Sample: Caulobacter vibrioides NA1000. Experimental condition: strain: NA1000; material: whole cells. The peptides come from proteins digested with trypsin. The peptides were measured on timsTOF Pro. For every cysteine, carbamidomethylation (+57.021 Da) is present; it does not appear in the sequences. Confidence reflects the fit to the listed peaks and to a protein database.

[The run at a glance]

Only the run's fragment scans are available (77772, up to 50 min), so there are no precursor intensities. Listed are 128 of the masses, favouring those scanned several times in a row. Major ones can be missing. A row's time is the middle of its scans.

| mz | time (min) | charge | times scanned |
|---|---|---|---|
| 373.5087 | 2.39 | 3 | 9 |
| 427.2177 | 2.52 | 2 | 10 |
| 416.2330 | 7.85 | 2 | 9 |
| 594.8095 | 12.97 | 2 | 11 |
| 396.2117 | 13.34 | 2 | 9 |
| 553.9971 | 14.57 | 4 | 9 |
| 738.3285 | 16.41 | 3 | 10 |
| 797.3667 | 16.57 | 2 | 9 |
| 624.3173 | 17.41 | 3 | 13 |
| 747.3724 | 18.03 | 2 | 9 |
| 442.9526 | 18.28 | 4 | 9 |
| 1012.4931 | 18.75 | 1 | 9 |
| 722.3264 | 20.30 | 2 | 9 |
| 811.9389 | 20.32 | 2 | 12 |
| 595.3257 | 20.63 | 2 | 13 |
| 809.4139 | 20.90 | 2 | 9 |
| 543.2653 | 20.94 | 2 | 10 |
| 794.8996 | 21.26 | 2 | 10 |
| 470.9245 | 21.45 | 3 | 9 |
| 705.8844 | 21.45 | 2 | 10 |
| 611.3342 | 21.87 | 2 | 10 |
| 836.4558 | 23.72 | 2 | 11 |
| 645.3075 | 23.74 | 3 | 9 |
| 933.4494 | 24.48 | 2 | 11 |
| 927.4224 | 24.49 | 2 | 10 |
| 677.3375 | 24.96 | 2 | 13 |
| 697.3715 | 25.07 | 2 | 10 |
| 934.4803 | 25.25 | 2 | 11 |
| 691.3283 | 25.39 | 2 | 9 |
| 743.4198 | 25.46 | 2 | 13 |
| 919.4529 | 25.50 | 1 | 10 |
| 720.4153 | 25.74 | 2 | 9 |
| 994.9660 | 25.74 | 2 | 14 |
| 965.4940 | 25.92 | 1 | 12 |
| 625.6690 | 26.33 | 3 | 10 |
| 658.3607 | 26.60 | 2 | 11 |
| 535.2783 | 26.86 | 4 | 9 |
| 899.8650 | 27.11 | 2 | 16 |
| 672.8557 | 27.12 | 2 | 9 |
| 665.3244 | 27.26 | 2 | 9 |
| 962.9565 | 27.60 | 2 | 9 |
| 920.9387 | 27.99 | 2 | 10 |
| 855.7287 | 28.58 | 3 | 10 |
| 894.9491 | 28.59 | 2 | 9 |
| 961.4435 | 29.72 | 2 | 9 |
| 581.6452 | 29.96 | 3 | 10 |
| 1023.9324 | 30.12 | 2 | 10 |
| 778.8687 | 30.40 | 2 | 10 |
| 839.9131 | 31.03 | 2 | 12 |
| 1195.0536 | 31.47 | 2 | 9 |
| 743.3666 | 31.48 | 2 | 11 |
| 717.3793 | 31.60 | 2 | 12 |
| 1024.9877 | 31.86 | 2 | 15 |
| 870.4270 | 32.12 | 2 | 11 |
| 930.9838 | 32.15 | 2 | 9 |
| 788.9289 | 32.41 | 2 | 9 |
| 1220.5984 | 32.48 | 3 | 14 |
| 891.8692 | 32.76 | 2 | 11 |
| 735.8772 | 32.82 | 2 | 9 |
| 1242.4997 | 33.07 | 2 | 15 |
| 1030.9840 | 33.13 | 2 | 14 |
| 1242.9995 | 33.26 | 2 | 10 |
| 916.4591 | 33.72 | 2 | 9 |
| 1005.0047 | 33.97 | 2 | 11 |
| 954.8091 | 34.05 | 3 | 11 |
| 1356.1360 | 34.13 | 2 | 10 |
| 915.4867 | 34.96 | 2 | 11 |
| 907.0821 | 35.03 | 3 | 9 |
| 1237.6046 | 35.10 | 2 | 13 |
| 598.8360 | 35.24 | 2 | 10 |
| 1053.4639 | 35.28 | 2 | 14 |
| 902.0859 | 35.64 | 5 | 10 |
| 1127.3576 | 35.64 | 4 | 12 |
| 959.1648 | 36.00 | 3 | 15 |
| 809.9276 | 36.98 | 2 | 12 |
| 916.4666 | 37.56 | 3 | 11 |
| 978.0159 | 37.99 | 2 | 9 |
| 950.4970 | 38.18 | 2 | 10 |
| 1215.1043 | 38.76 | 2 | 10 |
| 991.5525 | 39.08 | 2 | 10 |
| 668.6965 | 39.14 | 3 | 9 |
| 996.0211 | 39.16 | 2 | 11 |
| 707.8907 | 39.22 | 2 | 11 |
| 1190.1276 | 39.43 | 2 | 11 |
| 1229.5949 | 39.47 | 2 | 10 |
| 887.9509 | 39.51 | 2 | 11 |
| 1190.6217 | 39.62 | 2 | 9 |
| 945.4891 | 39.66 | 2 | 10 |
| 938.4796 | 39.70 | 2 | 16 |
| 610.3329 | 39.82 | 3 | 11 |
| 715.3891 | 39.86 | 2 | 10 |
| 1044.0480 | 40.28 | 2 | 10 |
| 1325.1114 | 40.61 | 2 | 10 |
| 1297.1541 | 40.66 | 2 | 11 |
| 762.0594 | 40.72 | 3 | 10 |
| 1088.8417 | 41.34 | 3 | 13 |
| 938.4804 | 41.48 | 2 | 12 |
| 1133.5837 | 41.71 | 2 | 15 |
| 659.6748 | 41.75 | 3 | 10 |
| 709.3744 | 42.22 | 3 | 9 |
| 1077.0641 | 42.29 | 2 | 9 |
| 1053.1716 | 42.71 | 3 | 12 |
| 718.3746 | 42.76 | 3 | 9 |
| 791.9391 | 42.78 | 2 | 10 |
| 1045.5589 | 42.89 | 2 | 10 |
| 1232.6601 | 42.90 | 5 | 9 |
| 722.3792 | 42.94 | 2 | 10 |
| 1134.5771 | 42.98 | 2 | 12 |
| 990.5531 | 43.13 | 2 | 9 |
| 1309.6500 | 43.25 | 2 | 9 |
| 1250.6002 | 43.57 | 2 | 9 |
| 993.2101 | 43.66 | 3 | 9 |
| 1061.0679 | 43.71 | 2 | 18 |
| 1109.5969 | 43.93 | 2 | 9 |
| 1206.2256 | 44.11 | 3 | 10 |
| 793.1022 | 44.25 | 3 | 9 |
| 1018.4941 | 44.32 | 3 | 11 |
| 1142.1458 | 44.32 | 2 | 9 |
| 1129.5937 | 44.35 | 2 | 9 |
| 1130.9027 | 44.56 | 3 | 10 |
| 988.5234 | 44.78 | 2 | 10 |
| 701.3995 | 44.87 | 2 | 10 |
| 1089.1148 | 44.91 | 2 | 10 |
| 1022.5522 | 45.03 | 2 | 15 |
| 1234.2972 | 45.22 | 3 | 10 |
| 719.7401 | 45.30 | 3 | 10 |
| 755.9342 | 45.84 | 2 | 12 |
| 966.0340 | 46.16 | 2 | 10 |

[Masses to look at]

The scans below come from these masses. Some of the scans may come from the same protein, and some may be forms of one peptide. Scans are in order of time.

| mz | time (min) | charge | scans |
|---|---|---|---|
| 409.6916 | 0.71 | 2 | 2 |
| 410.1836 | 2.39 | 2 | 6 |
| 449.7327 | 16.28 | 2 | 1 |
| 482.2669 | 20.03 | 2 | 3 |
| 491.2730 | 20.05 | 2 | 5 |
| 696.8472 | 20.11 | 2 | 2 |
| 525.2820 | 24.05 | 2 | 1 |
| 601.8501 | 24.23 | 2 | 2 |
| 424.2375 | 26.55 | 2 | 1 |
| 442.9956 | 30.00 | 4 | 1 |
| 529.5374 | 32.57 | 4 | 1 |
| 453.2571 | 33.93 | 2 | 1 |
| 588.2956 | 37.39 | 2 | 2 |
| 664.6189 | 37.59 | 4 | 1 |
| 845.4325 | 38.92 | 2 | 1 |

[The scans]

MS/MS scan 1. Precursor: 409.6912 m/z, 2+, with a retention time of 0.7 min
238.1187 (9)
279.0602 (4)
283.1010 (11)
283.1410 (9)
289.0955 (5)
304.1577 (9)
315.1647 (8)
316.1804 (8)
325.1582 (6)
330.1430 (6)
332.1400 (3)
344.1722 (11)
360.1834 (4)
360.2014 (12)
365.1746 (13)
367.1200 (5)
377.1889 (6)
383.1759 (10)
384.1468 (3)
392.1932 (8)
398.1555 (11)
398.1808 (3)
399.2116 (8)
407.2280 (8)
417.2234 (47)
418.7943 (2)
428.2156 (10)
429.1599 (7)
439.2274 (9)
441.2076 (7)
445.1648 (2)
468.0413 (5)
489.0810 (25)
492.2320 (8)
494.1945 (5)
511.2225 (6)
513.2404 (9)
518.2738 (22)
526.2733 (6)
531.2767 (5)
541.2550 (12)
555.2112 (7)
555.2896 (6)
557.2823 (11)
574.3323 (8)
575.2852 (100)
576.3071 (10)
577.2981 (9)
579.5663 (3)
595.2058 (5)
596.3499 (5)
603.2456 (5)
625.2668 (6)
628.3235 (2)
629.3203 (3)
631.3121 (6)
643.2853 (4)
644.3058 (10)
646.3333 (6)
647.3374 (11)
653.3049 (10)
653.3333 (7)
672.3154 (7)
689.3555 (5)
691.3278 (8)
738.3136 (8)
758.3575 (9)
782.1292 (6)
Proposed peptides:
* DGAGTGNAR [confident]
Annotation:
mz,ion
360.2014,y3 +NAR
417.2234,y4 +G
518.2738,y5 +T
575.2852,y6 +G
646.3333,y7 +A
399.2116,y4-H2O
557.2823,y6-H2O
628.3235,y7-H2O
283.1010,b4-H2O
384.1468,b5-H2O
555.2112,b7-H2O
330.1430,internal-GTGN

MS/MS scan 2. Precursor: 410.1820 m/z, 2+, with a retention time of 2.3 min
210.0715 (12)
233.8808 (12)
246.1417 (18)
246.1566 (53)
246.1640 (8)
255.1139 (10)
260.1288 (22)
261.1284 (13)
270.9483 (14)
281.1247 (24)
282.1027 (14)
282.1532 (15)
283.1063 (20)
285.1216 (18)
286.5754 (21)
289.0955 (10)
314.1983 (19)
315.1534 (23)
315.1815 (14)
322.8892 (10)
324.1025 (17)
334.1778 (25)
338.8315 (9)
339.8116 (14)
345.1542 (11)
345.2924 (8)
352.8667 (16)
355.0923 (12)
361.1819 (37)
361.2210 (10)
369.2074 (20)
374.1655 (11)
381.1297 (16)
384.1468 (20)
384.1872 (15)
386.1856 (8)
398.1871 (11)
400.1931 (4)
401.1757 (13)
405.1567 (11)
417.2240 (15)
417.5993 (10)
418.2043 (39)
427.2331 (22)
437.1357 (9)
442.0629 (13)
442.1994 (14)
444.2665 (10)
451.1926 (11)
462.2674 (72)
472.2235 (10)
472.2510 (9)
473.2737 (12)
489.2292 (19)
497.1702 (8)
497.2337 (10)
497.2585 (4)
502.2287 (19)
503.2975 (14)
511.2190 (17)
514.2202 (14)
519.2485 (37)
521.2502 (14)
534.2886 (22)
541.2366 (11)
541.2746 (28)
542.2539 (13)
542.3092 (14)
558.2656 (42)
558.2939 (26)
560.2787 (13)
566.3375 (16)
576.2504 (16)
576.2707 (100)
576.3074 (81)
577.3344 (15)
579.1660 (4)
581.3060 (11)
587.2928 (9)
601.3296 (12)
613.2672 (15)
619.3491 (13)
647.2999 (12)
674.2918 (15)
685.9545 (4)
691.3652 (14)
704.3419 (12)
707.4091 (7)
Against scan 1, the neutral mass is about 0.98 Da heavier. Shifted by that mass: that scan's y3 to 361.1819, y4 to 418.2043, y5 to 519.2485, y6 to 576.2707, y7 to 647.2999.
Proposed peptides:
* DGAGTGN[Deamidated]AR [confident]
Annotation:
mz,ion
246.1566,y2 +AR
361.1819,y3 +N[Deamidated]
418.2043,y4 +G
519.2485,y5 +T
260.1288,y5++
576.2707,y6 +G
647.2999,y7 +A
704.3419,y8 +G
400.1931,y4-H2O
502.2287,y5-NH3
558.2656,y6-H2O
315.1534,y7-H2O++
283.1063,b4-H2O
384.1468,b5-H2O
401.1757,parent-H2O++

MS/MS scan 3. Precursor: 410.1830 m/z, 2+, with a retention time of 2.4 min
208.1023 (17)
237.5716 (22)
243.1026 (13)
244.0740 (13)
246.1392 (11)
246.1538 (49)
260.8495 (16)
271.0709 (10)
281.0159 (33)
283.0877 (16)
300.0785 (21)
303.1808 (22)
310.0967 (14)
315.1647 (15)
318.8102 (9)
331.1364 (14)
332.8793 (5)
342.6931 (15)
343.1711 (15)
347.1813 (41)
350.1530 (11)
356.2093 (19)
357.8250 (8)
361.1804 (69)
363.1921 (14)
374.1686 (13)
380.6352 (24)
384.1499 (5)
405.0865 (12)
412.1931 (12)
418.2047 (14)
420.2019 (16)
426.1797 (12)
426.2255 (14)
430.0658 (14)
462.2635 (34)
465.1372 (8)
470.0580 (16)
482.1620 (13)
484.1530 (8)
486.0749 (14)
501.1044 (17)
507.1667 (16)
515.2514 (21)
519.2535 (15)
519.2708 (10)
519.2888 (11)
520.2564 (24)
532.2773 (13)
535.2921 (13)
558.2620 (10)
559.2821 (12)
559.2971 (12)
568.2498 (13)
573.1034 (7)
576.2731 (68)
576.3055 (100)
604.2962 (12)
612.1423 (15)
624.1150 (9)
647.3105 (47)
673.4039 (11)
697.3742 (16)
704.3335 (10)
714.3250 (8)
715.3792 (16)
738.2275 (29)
The same precursor as scan 2 and at about the same time. Shared peaks include that scan's y2, y3, y4, y5, y6, y7 and y8.
Proposed peptides:
* DGAGTGN[Deamidated]AR [confident]
Annotation:
mz,ion
246.1538,y2 +AR
361.1804,y3 +N[Deamidated]
418.2047,y4 +G
519.2535,y5 +T
576.2731,y6 +G
647.3105,y7 +A
704.3335,y8 +G
343.1711,y3-H2O
558.2620,y6-H2O
384.1499,b5-H2O

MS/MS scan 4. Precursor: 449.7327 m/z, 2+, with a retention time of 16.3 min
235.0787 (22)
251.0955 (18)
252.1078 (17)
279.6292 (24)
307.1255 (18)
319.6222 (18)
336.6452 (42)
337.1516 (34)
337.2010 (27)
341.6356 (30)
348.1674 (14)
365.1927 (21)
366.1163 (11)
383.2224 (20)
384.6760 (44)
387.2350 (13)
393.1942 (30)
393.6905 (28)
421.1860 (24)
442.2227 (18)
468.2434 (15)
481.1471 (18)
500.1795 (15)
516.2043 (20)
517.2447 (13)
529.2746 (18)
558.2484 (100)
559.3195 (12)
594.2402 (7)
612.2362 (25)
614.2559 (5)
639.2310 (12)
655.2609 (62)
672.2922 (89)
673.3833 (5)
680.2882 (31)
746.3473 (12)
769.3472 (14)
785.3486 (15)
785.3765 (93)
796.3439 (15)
Proposed peptides:
* LLNHMDR [confident]
Annotation:
mz,ion
421.1860,y3 +MDR
558.2484,y4 +H
279.6292,y4++
672.2922,y5 +N
336.6452,y5++
785.3765,y6 +L
393.1942,y6++
655.2609,y5-NH3
384.6760,y6-NH3++
365.1927,internal-LNH

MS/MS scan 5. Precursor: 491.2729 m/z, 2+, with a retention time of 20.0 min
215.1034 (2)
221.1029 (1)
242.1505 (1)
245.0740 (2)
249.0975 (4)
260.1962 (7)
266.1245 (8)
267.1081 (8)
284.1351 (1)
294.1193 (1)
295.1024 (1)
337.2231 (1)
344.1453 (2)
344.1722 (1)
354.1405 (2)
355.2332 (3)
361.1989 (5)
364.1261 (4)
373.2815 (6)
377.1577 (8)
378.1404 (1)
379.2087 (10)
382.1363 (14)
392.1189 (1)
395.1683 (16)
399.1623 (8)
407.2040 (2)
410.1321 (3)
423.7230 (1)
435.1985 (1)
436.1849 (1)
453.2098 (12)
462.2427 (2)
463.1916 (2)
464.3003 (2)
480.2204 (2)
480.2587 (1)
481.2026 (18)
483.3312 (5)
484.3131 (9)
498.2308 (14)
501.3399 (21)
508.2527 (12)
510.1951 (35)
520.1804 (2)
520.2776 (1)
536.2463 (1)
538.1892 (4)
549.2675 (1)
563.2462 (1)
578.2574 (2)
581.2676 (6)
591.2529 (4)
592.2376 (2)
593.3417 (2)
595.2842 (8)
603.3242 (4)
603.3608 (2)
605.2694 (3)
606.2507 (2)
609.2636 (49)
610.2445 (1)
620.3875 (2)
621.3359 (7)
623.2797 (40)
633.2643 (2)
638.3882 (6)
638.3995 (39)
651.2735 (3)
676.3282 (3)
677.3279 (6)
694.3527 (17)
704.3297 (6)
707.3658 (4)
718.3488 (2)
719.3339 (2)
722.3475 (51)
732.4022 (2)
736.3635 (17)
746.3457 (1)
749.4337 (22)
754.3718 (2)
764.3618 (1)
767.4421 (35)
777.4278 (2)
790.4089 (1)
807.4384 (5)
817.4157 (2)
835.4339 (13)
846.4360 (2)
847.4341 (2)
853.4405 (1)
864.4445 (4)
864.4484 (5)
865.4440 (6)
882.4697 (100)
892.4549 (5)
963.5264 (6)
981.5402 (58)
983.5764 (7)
Proposed peptides:
* VDEHQLIK [confident]
Annotation:
mz,ion
260.1962,y2 +IK
373.2815,y3 +L
501.3399,y4 +Q
638.3995,y5 +H
767.4421,y6 +E
882.4697,y7 +D
215.1034,b2 +VD
344.1453,b3 +E
481.2026,b4 +H
609.2636,b5 +Q
722.3475,b6 +L
835.4339,b7 +I
483.3312,y4-H2O
484.3131,y4-NH3
749.4337,y6-H2O
865.4440,y7-NH3
463.1916,b4-H2O
591.2529,b5-H2O
592.2376,b5-NH3
817.4157,b7-H2O
453.2098,a4
581.2676,a5
694.3527,a6
807.4384,a7
981.5402,parent
242.1505,internal-QL
249.0975,internal-EH-H2O
266.1245,internal-HQ
267.1081,internal-EH
355.2332,internal-QLI
364.1261,internal-DEH-H2O
377.1577,internal-EHQ-H2O
379.2087,internal-HQL
382.1363,internal-DEH
395.1683,internal-EHQ
508.2527,internal-EHQL
510.1951,internal-DEHQ

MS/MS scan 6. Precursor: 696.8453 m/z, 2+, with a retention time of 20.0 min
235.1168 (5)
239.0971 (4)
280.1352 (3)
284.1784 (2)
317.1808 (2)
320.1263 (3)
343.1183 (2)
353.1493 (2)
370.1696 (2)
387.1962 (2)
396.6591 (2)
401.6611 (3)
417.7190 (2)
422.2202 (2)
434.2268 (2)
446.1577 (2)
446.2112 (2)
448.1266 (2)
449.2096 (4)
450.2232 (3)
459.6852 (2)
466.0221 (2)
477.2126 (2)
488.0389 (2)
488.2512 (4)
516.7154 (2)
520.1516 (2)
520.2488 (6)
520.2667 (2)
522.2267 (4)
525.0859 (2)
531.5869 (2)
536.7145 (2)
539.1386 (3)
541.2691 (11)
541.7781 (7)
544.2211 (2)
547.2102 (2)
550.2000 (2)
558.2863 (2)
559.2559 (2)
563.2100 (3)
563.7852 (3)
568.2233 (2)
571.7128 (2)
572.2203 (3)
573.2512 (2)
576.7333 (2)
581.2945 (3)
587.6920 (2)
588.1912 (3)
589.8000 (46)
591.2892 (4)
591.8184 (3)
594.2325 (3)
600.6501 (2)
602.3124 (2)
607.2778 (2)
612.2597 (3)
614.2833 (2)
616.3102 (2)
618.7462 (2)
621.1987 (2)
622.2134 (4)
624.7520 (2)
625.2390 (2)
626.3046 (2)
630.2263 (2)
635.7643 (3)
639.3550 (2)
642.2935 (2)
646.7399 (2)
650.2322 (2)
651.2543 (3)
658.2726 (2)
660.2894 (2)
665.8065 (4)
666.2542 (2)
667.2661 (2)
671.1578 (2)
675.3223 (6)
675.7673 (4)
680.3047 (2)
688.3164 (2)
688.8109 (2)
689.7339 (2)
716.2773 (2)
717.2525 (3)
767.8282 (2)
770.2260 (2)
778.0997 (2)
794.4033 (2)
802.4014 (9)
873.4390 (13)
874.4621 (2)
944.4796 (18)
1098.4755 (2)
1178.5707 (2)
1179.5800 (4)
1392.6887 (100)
Proposed peptides:
* DVPHAASQVTPDR [confident]
Annotation:
mz,ion
387.1962,y3 +PDR
488.2512,y4 +T
802.4014,y7 +SQV
873.4390,y8 +A
944.4796,y9 +A
541.2691,y10++ +H
1178.5707,y11 +P
589.8000,y11++
449.2096,b4
520.2488,b5 +A
591.2892,b6 +A
370.1696,y3-NH3
581.2945,y11-NH3++
1392.6887,parent

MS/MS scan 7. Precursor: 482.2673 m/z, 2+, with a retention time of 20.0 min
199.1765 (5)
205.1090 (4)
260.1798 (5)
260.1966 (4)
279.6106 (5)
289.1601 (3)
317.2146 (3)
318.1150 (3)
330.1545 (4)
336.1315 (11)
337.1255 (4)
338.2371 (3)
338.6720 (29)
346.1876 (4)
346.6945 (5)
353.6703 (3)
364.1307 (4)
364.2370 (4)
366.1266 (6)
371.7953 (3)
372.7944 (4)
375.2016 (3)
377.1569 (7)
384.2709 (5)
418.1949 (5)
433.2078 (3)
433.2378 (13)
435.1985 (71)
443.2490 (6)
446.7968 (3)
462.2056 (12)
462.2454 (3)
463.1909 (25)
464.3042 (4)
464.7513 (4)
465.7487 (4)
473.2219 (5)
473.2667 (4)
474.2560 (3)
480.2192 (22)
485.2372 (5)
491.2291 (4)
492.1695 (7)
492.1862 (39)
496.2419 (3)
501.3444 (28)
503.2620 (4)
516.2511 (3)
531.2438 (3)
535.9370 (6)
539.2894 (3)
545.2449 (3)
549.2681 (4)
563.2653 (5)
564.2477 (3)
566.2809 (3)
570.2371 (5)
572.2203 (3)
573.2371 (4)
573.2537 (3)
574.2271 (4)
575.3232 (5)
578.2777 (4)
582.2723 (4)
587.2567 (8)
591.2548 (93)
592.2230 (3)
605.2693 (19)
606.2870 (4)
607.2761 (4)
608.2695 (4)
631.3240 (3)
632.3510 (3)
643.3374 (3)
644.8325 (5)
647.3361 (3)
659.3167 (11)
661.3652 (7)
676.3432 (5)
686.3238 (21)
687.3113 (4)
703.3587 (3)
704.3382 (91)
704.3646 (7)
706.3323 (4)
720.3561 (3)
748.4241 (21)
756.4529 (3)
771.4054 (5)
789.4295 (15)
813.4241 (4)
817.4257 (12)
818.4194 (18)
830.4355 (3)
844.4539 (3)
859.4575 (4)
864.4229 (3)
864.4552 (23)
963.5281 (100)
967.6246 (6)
Compared with scan 5, this peptide measures about 18.01 Da lighter. The peaks in common include scan 5's y2 and y4. Moved by the same mass: that scan's b4 to 463.1909, b5 to 591.2548, b6 to 704.3382, b7 to 817.4257, y7 to 864.4552.
Proposed peptides:
* VD[Dehydrated]EHQLIK [tentative]
* VDE[Dehydrated]HQLIK [doubtful]
The peaks do not settle the modification site.
Annotation (top candidate):
mz,ion
260.1966,y2 +IK
501.3444,y4 +QL
864.4552,y7 +D[Dehydrated]EH
463.1909,b4
591.2548,b5 +Q
704.3382,b6 +L
817.4257,b7 +I
573.2371,b5-H2O
574.2271,b5-NH3
686.3238,b6-H2O
687.3113,b6-NH3
435.1985,a4
676.3432,a6
789.4295,a7
473.2667,parent-H2O++
963.5281,parent
492.1862,internal-D[Dehydrated]EHQ

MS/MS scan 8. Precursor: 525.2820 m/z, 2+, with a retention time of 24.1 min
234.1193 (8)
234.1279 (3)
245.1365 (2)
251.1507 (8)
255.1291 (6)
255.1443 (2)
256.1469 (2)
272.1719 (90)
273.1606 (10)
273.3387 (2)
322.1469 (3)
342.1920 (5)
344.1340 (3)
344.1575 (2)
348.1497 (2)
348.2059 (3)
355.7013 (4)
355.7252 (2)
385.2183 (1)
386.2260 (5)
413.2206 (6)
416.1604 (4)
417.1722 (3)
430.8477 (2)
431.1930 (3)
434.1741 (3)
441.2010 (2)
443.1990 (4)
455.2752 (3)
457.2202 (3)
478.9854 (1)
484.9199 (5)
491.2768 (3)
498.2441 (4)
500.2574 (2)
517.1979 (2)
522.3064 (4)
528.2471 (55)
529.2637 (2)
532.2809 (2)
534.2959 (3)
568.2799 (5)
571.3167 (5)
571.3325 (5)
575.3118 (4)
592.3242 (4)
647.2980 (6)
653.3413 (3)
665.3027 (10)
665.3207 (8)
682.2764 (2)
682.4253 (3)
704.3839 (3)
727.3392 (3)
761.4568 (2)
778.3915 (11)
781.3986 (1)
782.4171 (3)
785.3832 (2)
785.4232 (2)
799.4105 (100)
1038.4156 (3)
Proposed peptides:
* IHPMLADPR [confident]
Annotation:
mz,ion
272.1719,y2 +PR
571.3167,y5 +LAD
799.4105,y7 +PM
251.1507,b2 +IH
348.2059,b3 +P
592.3242,b5 +ML
778.3915,b7 +AD
255.1443,y2-NH3
441.2010,y4-NH3
781.3986,y7-H2O
413.2206,internal-PMLA
431.1930,internal-MLAD
528.2471,internal-PMLAD

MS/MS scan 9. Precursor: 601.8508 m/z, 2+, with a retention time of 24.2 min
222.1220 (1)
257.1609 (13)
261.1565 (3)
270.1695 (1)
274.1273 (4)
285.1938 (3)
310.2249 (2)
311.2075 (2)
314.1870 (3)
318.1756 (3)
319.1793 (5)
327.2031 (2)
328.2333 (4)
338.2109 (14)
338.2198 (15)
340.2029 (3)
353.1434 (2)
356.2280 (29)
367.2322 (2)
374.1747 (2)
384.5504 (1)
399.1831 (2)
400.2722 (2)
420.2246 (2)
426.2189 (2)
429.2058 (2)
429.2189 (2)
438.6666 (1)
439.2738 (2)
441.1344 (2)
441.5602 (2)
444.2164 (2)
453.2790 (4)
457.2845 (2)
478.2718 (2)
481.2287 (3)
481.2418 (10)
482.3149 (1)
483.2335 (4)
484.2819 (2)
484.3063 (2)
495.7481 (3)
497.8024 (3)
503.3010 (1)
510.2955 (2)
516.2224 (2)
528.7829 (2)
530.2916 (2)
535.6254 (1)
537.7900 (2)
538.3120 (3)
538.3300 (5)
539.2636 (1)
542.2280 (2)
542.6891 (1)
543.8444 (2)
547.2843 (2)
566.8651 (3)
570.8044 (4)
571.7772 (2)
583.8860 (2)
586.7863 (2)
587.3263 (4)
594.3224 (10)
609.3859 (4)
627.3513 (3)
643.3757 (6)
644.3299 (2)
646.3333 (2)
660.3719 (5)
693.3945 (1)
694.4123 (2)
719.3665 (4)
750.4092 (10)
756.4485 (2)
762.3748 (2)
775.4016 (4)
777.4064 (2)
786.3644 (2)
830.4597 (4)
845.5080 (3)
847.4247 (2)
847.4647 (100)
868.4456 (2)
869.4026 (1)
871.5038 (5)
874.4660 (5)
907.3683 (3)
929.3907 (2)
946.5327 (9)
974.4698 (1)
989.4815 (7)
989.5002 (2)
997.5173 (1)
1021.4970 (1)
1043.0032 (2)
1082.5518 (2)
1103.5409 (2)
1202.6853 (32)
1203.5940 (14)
Proposed peptides:
* AGKVPGVLYGGGK [confident]
Annotation:
mz,ion
261.1565,y3 +GGK
318.1756,y4 +G
481.2418,y5 +Y
594.3224,y6 +L
693.3945,y7 +V
750.4092,y8 +G
847.4647,y9 +P
946.5327,y10 +V
257.1609,b3 +AGK
356.2280,b4 +V
453.2790,b5 +P
510.2955,b6 +G
338.2198,b4-H2O
328.2333,a4
1202.6853,parent
285.1938,internal-GKV
367.2322,internal-PGVL
530.2916,internal-PGVLY

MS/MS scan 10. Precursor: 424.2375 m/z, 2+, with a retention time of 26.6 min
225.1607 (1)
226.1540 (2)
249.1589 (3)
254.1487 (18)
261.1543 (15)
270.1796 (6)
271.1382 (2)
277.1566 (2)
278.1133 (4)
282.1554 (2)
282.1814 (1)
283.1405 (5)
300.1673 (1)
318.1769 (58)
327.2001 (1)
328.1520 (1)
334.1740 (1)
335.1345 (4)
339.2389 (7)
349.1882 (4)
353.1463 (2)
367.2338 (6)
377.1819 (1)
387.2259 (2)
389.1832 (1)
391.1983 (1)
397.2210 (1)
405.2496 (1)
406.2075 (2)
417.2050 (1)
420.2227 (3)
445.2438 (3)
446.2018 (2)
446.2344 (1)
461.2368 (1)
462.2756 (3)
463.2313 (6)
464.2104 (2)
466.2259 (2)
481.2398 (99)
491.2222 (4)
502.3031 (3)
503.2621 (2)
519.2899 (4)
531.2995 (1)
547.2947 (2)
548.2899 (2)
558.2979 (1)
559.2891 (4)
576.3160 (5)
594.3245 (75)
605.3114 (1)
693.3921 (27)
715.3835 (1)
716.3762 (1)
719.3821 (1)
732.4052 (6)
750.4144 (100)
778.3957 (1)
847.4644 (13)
Compared with scan 9, the neutral mass is about 355.23 Da lighter. Shared peaks include that scan's y3, y4, y5, y6, y7 and y8.
Proposed peptides:
* PGVLYGGGK [confident]
Annotation:
mz,ion
261.1543,y3 +GGK
318.1769,y4 +G
481.2398,y5 +Y
594.3245,y6 +L
693.3921,y7 +V
750.4144,y8 +G
254.1487,b3 +PGV
367.2338,b4 +L
300.1673,y4-H2O
464.2104,y5-NH3
226.1540,a3
339.2389,a4
847.4644,parent
249.1589,internal-LY-CO
270.1796,internal-GVL
277.1566,internal-LY
278.1133,internal-YGG
334.1740,internal-LYG
335.1345,internal-YGGG
391.1983,internal-LYGG

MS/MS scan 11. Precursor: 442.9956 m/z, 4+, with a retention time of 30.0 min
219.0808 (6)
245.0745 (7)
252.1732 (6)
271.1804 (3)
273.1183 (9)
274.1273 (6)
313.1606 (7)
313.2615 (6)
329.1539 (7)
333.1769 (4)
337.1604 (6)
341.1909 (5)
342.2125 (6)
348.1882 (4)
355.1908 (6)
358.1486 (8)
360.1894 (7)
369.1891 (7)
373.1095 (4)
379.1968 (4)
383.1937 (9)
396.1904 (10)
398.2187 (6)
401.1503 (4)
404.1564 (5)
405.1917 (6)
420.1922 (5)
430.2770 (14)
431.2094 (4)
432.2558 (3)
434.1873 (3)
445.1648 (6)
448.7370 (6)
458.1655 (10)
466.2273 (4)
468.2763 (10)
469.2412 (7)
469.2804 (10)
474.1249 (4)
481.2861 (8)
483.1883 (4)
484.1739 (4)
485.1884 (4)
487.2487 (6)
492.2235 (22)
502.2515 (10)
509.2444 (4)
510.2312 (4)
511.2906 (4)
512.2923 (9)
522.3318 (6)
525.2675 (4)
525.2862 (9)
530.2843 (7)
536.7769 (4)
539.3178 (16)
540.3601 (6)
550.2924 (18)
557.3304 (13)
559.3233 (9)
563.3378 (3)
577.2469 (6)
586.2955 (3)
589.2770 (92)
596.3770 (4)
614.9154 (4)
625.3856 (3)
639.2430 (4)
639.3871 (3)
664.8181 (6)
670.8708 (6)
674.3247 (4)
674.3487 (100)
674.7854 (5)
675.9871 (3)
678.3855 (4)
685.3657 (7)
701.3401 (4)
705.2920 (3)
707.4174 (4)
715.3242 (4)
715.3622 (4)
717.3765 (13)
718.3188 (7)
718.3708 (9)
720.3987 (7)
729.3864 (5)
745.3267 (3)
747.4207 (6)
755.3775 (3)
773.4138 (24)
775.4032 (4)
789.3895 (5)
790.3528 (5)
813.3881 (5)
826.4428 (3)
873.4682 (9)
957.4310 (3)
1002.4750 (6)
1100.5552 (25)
Proposed peptides:
* ISEVKLPEGVKPAMDR [confident]
Annotation:
mz,ion
492.2235,y4
589.2770,y5 +P
717.3765,y6 +K
873.4682,y8 +GV
550.2924,y10++ +PE
670.8708,y12++ +KL
720.3987,y13++ +V
557.3304,b5
639.3871,b12++
273.1183,y2-NH3
404.1564,y3-NH3
539.3178,b5-H2O
383.1937,internal-PEGV
511.2906,internal-PEGVK

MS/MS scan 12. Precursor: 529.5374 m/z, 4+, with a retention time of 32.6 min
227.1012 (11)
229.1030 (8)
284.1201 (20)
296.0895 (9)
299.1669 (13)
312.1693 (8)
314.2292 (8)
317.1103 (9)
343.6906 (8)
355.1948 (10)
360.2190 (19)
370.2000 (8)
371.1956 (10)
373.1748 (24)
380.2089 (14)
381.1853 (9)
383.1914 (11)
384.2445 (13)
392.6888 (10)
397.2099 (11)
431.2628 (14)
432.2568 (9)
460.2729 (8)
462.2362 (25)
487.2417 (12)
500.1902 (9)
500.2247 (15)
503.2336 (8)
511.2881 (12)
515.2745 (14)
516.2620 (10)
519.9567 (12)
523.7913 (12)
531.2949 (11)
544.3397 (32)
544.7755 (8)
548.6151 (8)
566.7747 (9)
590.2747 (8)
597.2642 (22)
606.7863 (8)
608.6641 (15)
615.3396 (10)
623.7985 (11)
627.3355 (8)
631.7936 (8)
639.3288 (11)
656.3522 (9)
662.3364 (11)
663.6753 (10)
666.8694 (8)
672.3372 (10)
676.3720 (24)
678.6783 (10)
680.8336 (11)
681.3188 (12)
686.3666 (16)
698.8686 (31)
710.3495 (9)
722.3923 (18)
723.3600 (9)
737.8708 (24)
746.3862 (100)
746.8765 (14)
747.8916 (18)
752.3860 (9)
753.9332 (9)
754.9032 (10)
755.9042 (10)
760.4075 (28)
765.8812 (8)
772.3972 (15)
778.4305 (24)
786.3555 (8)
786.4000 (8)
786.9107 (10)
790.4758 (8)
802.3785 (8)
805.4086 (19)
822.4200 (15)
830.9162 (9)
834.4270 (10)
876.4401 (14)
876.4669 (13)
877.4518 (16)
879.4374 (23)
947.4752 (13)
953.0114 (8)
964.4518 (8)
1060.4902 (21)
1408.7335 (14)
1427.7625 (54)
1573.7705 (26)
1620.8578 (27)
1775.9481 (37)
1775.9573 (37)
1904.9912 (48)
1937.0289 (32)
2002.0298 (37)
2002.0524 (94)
Proposed peptides:
* LPEGVKPAM[Oxidation]DRDFVIANVK [confident]
Annotation:
mz,ion
360.2190,y3 +NVK
431.2628,y4 +A
544.3397,y5 +I
790.4758,y7 +FV
662.3364,y11++
746.3862,y13++ +PA
1775.9481,y16 +GVK
1904.9912,y17 +E
953.0114,y17++
2002.0524,y18 +P
397.2099,b4
786.4000,b14++
1427.7625,y13-CH4SO
737.8708,y13-NH3++
834.4270,b15-NH3++
383.1914,internal-PEGV
511.2881,internal-PEGVK

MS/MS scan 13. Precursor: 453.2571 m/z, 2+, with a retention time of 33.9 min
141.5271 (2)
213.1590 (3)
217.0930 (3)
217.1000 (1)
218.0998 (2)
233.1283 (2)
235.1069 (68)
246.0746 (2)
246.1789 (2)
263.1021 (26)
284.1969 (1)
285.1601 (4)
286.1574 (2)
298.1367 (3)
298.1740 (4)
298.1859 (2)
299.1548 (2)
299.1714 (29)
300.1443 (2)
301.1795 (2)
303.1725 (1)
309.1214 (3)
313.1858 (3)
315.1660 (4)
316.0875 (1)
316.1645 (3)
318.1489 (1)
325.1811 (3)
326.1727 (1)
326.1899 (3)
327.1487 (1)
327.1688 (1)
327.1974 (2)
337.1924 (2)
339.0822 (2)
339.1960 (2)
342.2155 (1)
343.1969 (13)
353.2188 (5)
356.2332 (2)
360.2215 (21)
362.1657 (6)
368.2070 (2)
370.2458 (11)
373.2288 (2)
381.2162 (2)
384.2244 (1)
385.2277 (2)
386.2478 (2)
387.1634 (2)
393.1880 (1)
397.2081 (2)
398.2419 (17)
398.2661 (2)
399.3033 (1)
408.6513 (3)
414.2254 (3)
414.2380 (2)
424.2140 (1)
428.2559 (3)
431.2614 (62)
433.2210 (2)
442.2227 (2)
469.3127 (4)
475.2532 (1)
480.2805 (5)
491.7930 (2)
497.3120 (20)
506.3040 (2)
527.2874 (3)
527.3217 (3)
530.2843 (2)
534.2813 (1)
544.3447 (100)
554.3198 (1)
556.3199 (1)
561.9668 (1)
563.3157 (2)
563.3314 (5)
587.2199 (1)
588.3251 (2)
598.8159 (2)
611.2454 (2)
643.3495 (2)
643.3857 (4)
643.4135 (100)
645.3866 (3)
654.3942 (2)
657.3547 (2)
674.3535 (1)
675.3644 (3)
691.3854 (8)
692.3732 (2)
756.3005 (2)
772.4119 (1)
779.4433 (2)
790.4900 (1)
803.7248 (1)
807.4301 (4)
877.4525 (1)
Compared with scan 12, this peptide measures about 1209.62 Da lighter. The peaks in common include that scan's y3, y4, y5 and y7.
Proposed peptides:
* DFVIANVK [confident]
Annotation:
mz,ion
246.1789,y2 +VK
360.2215,y3 +N
431.2614,y4 +A
544.3447,y5 +I
643.4135,y6 +V
790.4900,y7 +F
263.1021,b2 +DF
362.1657,b3 +V
475.2532,b4 +I
342.2155,y3-H2O
343.1969,y3-NH3
414.2380,y4-NH3
527.3217,y5-NH3
235.1069,a2
213.1590,internal-VI
284.1969,internal-VIA
299.1714,internal-IAN
398.2419,internal-VIAN

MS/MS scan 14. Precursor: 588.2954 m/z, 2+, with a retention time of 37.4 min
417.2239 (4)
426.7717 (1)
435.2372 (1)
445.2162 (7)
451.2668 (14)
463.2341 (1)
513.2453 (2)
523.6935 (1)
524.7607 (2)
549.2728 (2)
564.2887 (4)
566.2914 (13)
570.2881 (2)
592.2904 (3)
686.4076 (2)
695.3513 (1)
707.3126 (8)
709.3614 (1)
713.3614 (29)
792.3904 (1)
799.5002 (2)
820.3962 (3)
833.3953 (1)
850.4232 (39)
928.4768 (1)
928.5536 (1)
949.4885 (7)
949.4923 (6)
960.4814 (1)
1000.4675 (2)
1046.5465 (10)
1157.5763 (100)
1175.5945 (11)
Proposed peptides:
* EPVHFDLYR [confident]
Annotation:
mz,ion
451.2668,y3 +LYR
566.2914,y4 +D
713.3614,y5 +F
850.4232,y6 +H
949.4885,y7 +V
1046.5465,y8 +P
463.2341,b4
549.2728,y4-NH3
695.3513,y5-H2O
833.3953,y6-NH3
445.2162,b4-H2O
592.2904,b5-H2O
707.3126,b6-H2O
820.3962,b7-H2O
435.2372,a4
513.2453,internal-HFDL

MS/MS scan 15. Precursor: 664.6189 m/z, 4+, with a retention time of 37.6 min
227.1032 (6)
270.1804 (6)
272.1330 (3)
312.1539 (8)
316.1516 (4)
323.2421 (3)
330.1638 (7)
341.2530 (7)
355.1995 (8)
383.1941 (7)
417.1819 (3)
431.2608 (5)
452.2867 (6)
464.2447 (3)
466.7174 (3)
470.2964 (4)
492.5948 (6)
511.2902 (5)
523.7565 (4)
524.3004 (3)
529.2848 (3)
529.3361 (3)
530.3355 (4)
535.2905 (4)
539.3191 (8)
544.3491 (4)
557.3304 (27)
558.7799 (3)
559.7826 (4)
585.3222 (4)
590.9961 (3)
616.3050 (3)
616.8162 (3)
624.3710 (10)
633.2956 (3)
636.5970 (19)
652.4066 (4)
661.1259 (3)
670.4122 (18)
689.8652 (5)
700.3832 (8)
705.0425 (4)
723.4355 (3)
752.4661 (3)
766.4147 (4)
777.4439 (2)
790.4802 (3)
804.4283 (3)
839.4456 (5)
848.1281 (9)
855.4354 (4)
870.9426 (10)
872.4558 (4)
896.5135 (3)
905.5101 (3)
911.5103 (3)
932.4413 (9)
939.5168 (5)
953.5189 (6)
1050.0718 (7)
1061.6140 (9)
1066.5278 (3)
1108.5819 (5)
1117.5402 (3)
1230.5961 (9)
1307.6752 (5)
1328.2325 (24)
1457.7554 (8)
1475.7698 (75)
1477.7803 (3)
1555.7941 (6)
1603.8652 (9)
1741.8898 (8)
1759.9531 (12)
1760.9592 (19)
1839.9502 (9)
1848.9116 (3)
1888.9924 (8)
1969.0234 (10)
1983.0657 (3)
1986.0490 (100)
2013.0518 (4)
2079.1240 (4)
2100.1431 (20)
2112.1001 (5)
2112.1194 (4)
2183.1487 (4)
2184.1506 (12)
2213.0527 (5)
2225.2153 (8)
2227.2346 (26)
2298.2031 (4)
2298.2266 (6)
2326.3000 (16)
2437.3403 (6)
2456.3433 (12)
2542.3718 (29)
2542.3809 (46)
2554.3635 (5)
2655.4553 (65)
Relative to scan 11, this peptide measures about 886.49 Da heavier. Shared peaks include scan 11's b5. Shifted by that mass: that scan's y5 to 1475.7698 (y13 here), y6 to 1603.8652 (y14 here), y8 to 1759.9531 (y16 here).
Proposed peptides:
* ISEVKLPEGVKPAMDRDFVIANVK [confident]
Annotation:
mz,ion
431.2608,y4
544.3491,y5 +I
790.4802,y7 +FV
905.5101,y8 +D
1061.6140,y9 +R
1307.6752,y11 +MD
689.8652,y12++ +A
1475.7698,y13 +P
492.5948,y13+++
1603.8652,y14 +K
535.2905,y14+++
1759.9531,y16 +GV
1888.9924,y17 +E
1986.0490,y18 +P
1050.0718,y19++ +L
700.3832,y19+++
2227.2346,y20 +K
2326.3000,y21 +V
2542.3718,y23 +SE
848.1281,y23+++
330.1638,b3 +ISE
557.3304,b5 +VK
670.4122,b6 +L
896.5135,b8 +PE
2013.0518,b18
2112.1194,b19 +V
2225.2153,b20 +I
1457.7554,y13-H2O
1969.0234,y18-NH3
2437.3403,y22-H2O
312.1539,b3-H2O
539.3191,b5-H2O
652.4066,b6-H2O
529.3361,a5
1328.2325,parent++
2655.4553,parent
227.1032,internal-PE
316.1516,internal-SEV
341.2530,internal-VKL
383.1941,internal-PEGV
470.2964,internal-EVKL
511.2902,internal-PEGVK
1760.9592,y16 isotope

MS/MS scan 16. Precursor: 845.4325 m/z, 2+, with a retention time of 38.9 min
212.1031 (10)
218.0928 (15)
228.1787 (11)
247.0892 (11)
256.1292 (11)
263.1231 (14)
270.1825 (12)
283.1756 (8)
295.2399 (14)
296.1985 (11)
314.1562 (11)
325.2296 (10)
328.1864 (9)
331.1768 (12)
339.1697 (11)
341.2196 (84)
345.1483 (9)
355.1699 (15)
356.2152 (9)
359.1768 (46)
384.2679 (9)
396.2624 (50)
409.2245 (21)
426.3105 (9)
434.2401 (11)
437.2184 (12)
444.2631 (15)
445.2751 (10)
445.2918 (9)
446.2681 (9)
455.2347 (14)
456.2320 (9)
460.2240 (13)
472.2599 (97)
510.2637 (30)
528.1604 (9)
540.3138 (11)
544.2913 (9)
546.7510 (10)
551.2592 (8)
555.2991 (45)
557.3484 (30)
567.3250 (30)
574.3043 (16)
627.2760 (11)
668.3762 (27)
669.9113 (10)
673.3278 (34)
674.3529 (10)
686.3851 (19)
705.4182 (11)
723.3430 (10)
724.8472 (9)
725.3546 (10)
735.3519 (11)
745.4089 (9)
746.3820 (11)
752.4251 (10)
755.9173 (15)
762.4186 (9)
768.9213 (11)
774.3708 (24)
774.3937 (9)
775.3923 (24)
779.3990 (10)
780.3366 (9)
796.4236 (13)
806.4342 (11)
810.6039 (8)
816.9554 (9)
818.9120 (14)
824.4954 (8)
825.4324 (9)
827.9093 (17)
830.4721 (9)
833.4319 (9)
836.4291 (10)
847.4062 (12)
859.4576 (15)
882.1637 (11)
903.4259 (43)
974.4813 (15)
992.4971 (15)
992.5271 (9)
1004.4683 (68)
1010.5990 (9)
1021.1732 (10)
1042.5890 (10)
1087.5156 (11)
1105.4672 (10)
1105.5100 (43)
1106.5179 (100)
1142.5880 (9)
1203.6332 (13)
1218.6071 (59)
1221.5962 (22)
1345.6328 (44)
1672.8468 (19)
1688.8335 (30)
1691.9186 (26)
Proposed peptides:
* ILNMLTTETYTAYR [confident]
Annotation:
mz,ion
409.2245,y3 +AYR
510.2637,y4 +T
673.3278,y5 +Y
774.3708,y6 +T
903.4259,y7 +E
1004.4683,y8 +T
1105.5100,y9 +T
1218.6071,y10 +L
341.2196,b3 +ILN
472.2599,b4 +M
686.3851,b6 +LT
1087.5156,y9-H2O
723.3430,y12-H2O++
455.2347,b4-NH3
567.3250,b5-H2O
668.3762,b6-H2O
444.2631,a4
836.4291,parent-H2O++
359.1768,internal-LNM
460.2240,internal-NMLT

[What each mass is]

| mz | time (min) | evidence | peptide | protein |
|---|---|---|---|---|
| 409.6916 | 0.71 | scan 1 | DGAGTGNAR | rplY |
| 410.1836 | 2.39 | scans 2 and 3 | DGAGTGN[Deamidated]AR | rplY |
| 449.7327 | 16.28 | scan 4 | LLNHMDR | Cyclohexanone monooxygenase (A0A0H3CB53) |
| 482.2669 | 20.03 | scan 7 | VD[Dehydrated]EHQLIK (site uncertain) | rplY |
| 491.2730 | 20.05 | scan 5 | VDEHQLIK | rplY |
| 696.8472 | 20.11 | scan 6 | DVPHAASQVTPDR | hfaE |
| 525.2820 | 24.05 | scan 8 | IHPMLADPR | DegQ-family trypsin-like serine prototease (A0A0H3C5F5) |
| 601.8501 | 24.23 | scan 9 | AGKVPGVLYGGGK | rplY |
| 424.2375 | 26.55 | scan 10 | PGVLYGGGK | rplY |
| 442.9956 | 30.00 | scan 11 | ISEVKLPEGVKPAMDR | rplY |
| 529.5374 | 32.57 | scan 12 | LPEGVKPAM[Oxidation]DRDFVIANVK | rplY |
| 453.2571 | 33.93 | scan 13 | DFVIANVK | rplY |
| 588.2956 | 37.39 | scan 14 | EPVHFDLYR | rplY |
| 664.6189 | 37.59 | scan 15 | ISEVKLPEGVKPAMDRDFVIANVK | rplY |
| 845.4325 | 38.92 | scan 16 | ILNMLTTETYTAYR | hfaE |

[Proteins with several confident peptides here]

- Scans 1, 2, 3, 5, 7, 9, 10, 11, 12, 13, 14 and 15: 9 peptides of Large ribosomal subunit protein bL25 (rplY, B8GZU9). These scans cover residues 12-20, 25-37, 87-103 and 160-183 of its 197 residues.
- Scans 6 and 16: 2 peptides of Holdfast attachment protein (hfaE, A0A0H3C9U6). These scans cover residues 171-183 and 271-284 of its 309 residues.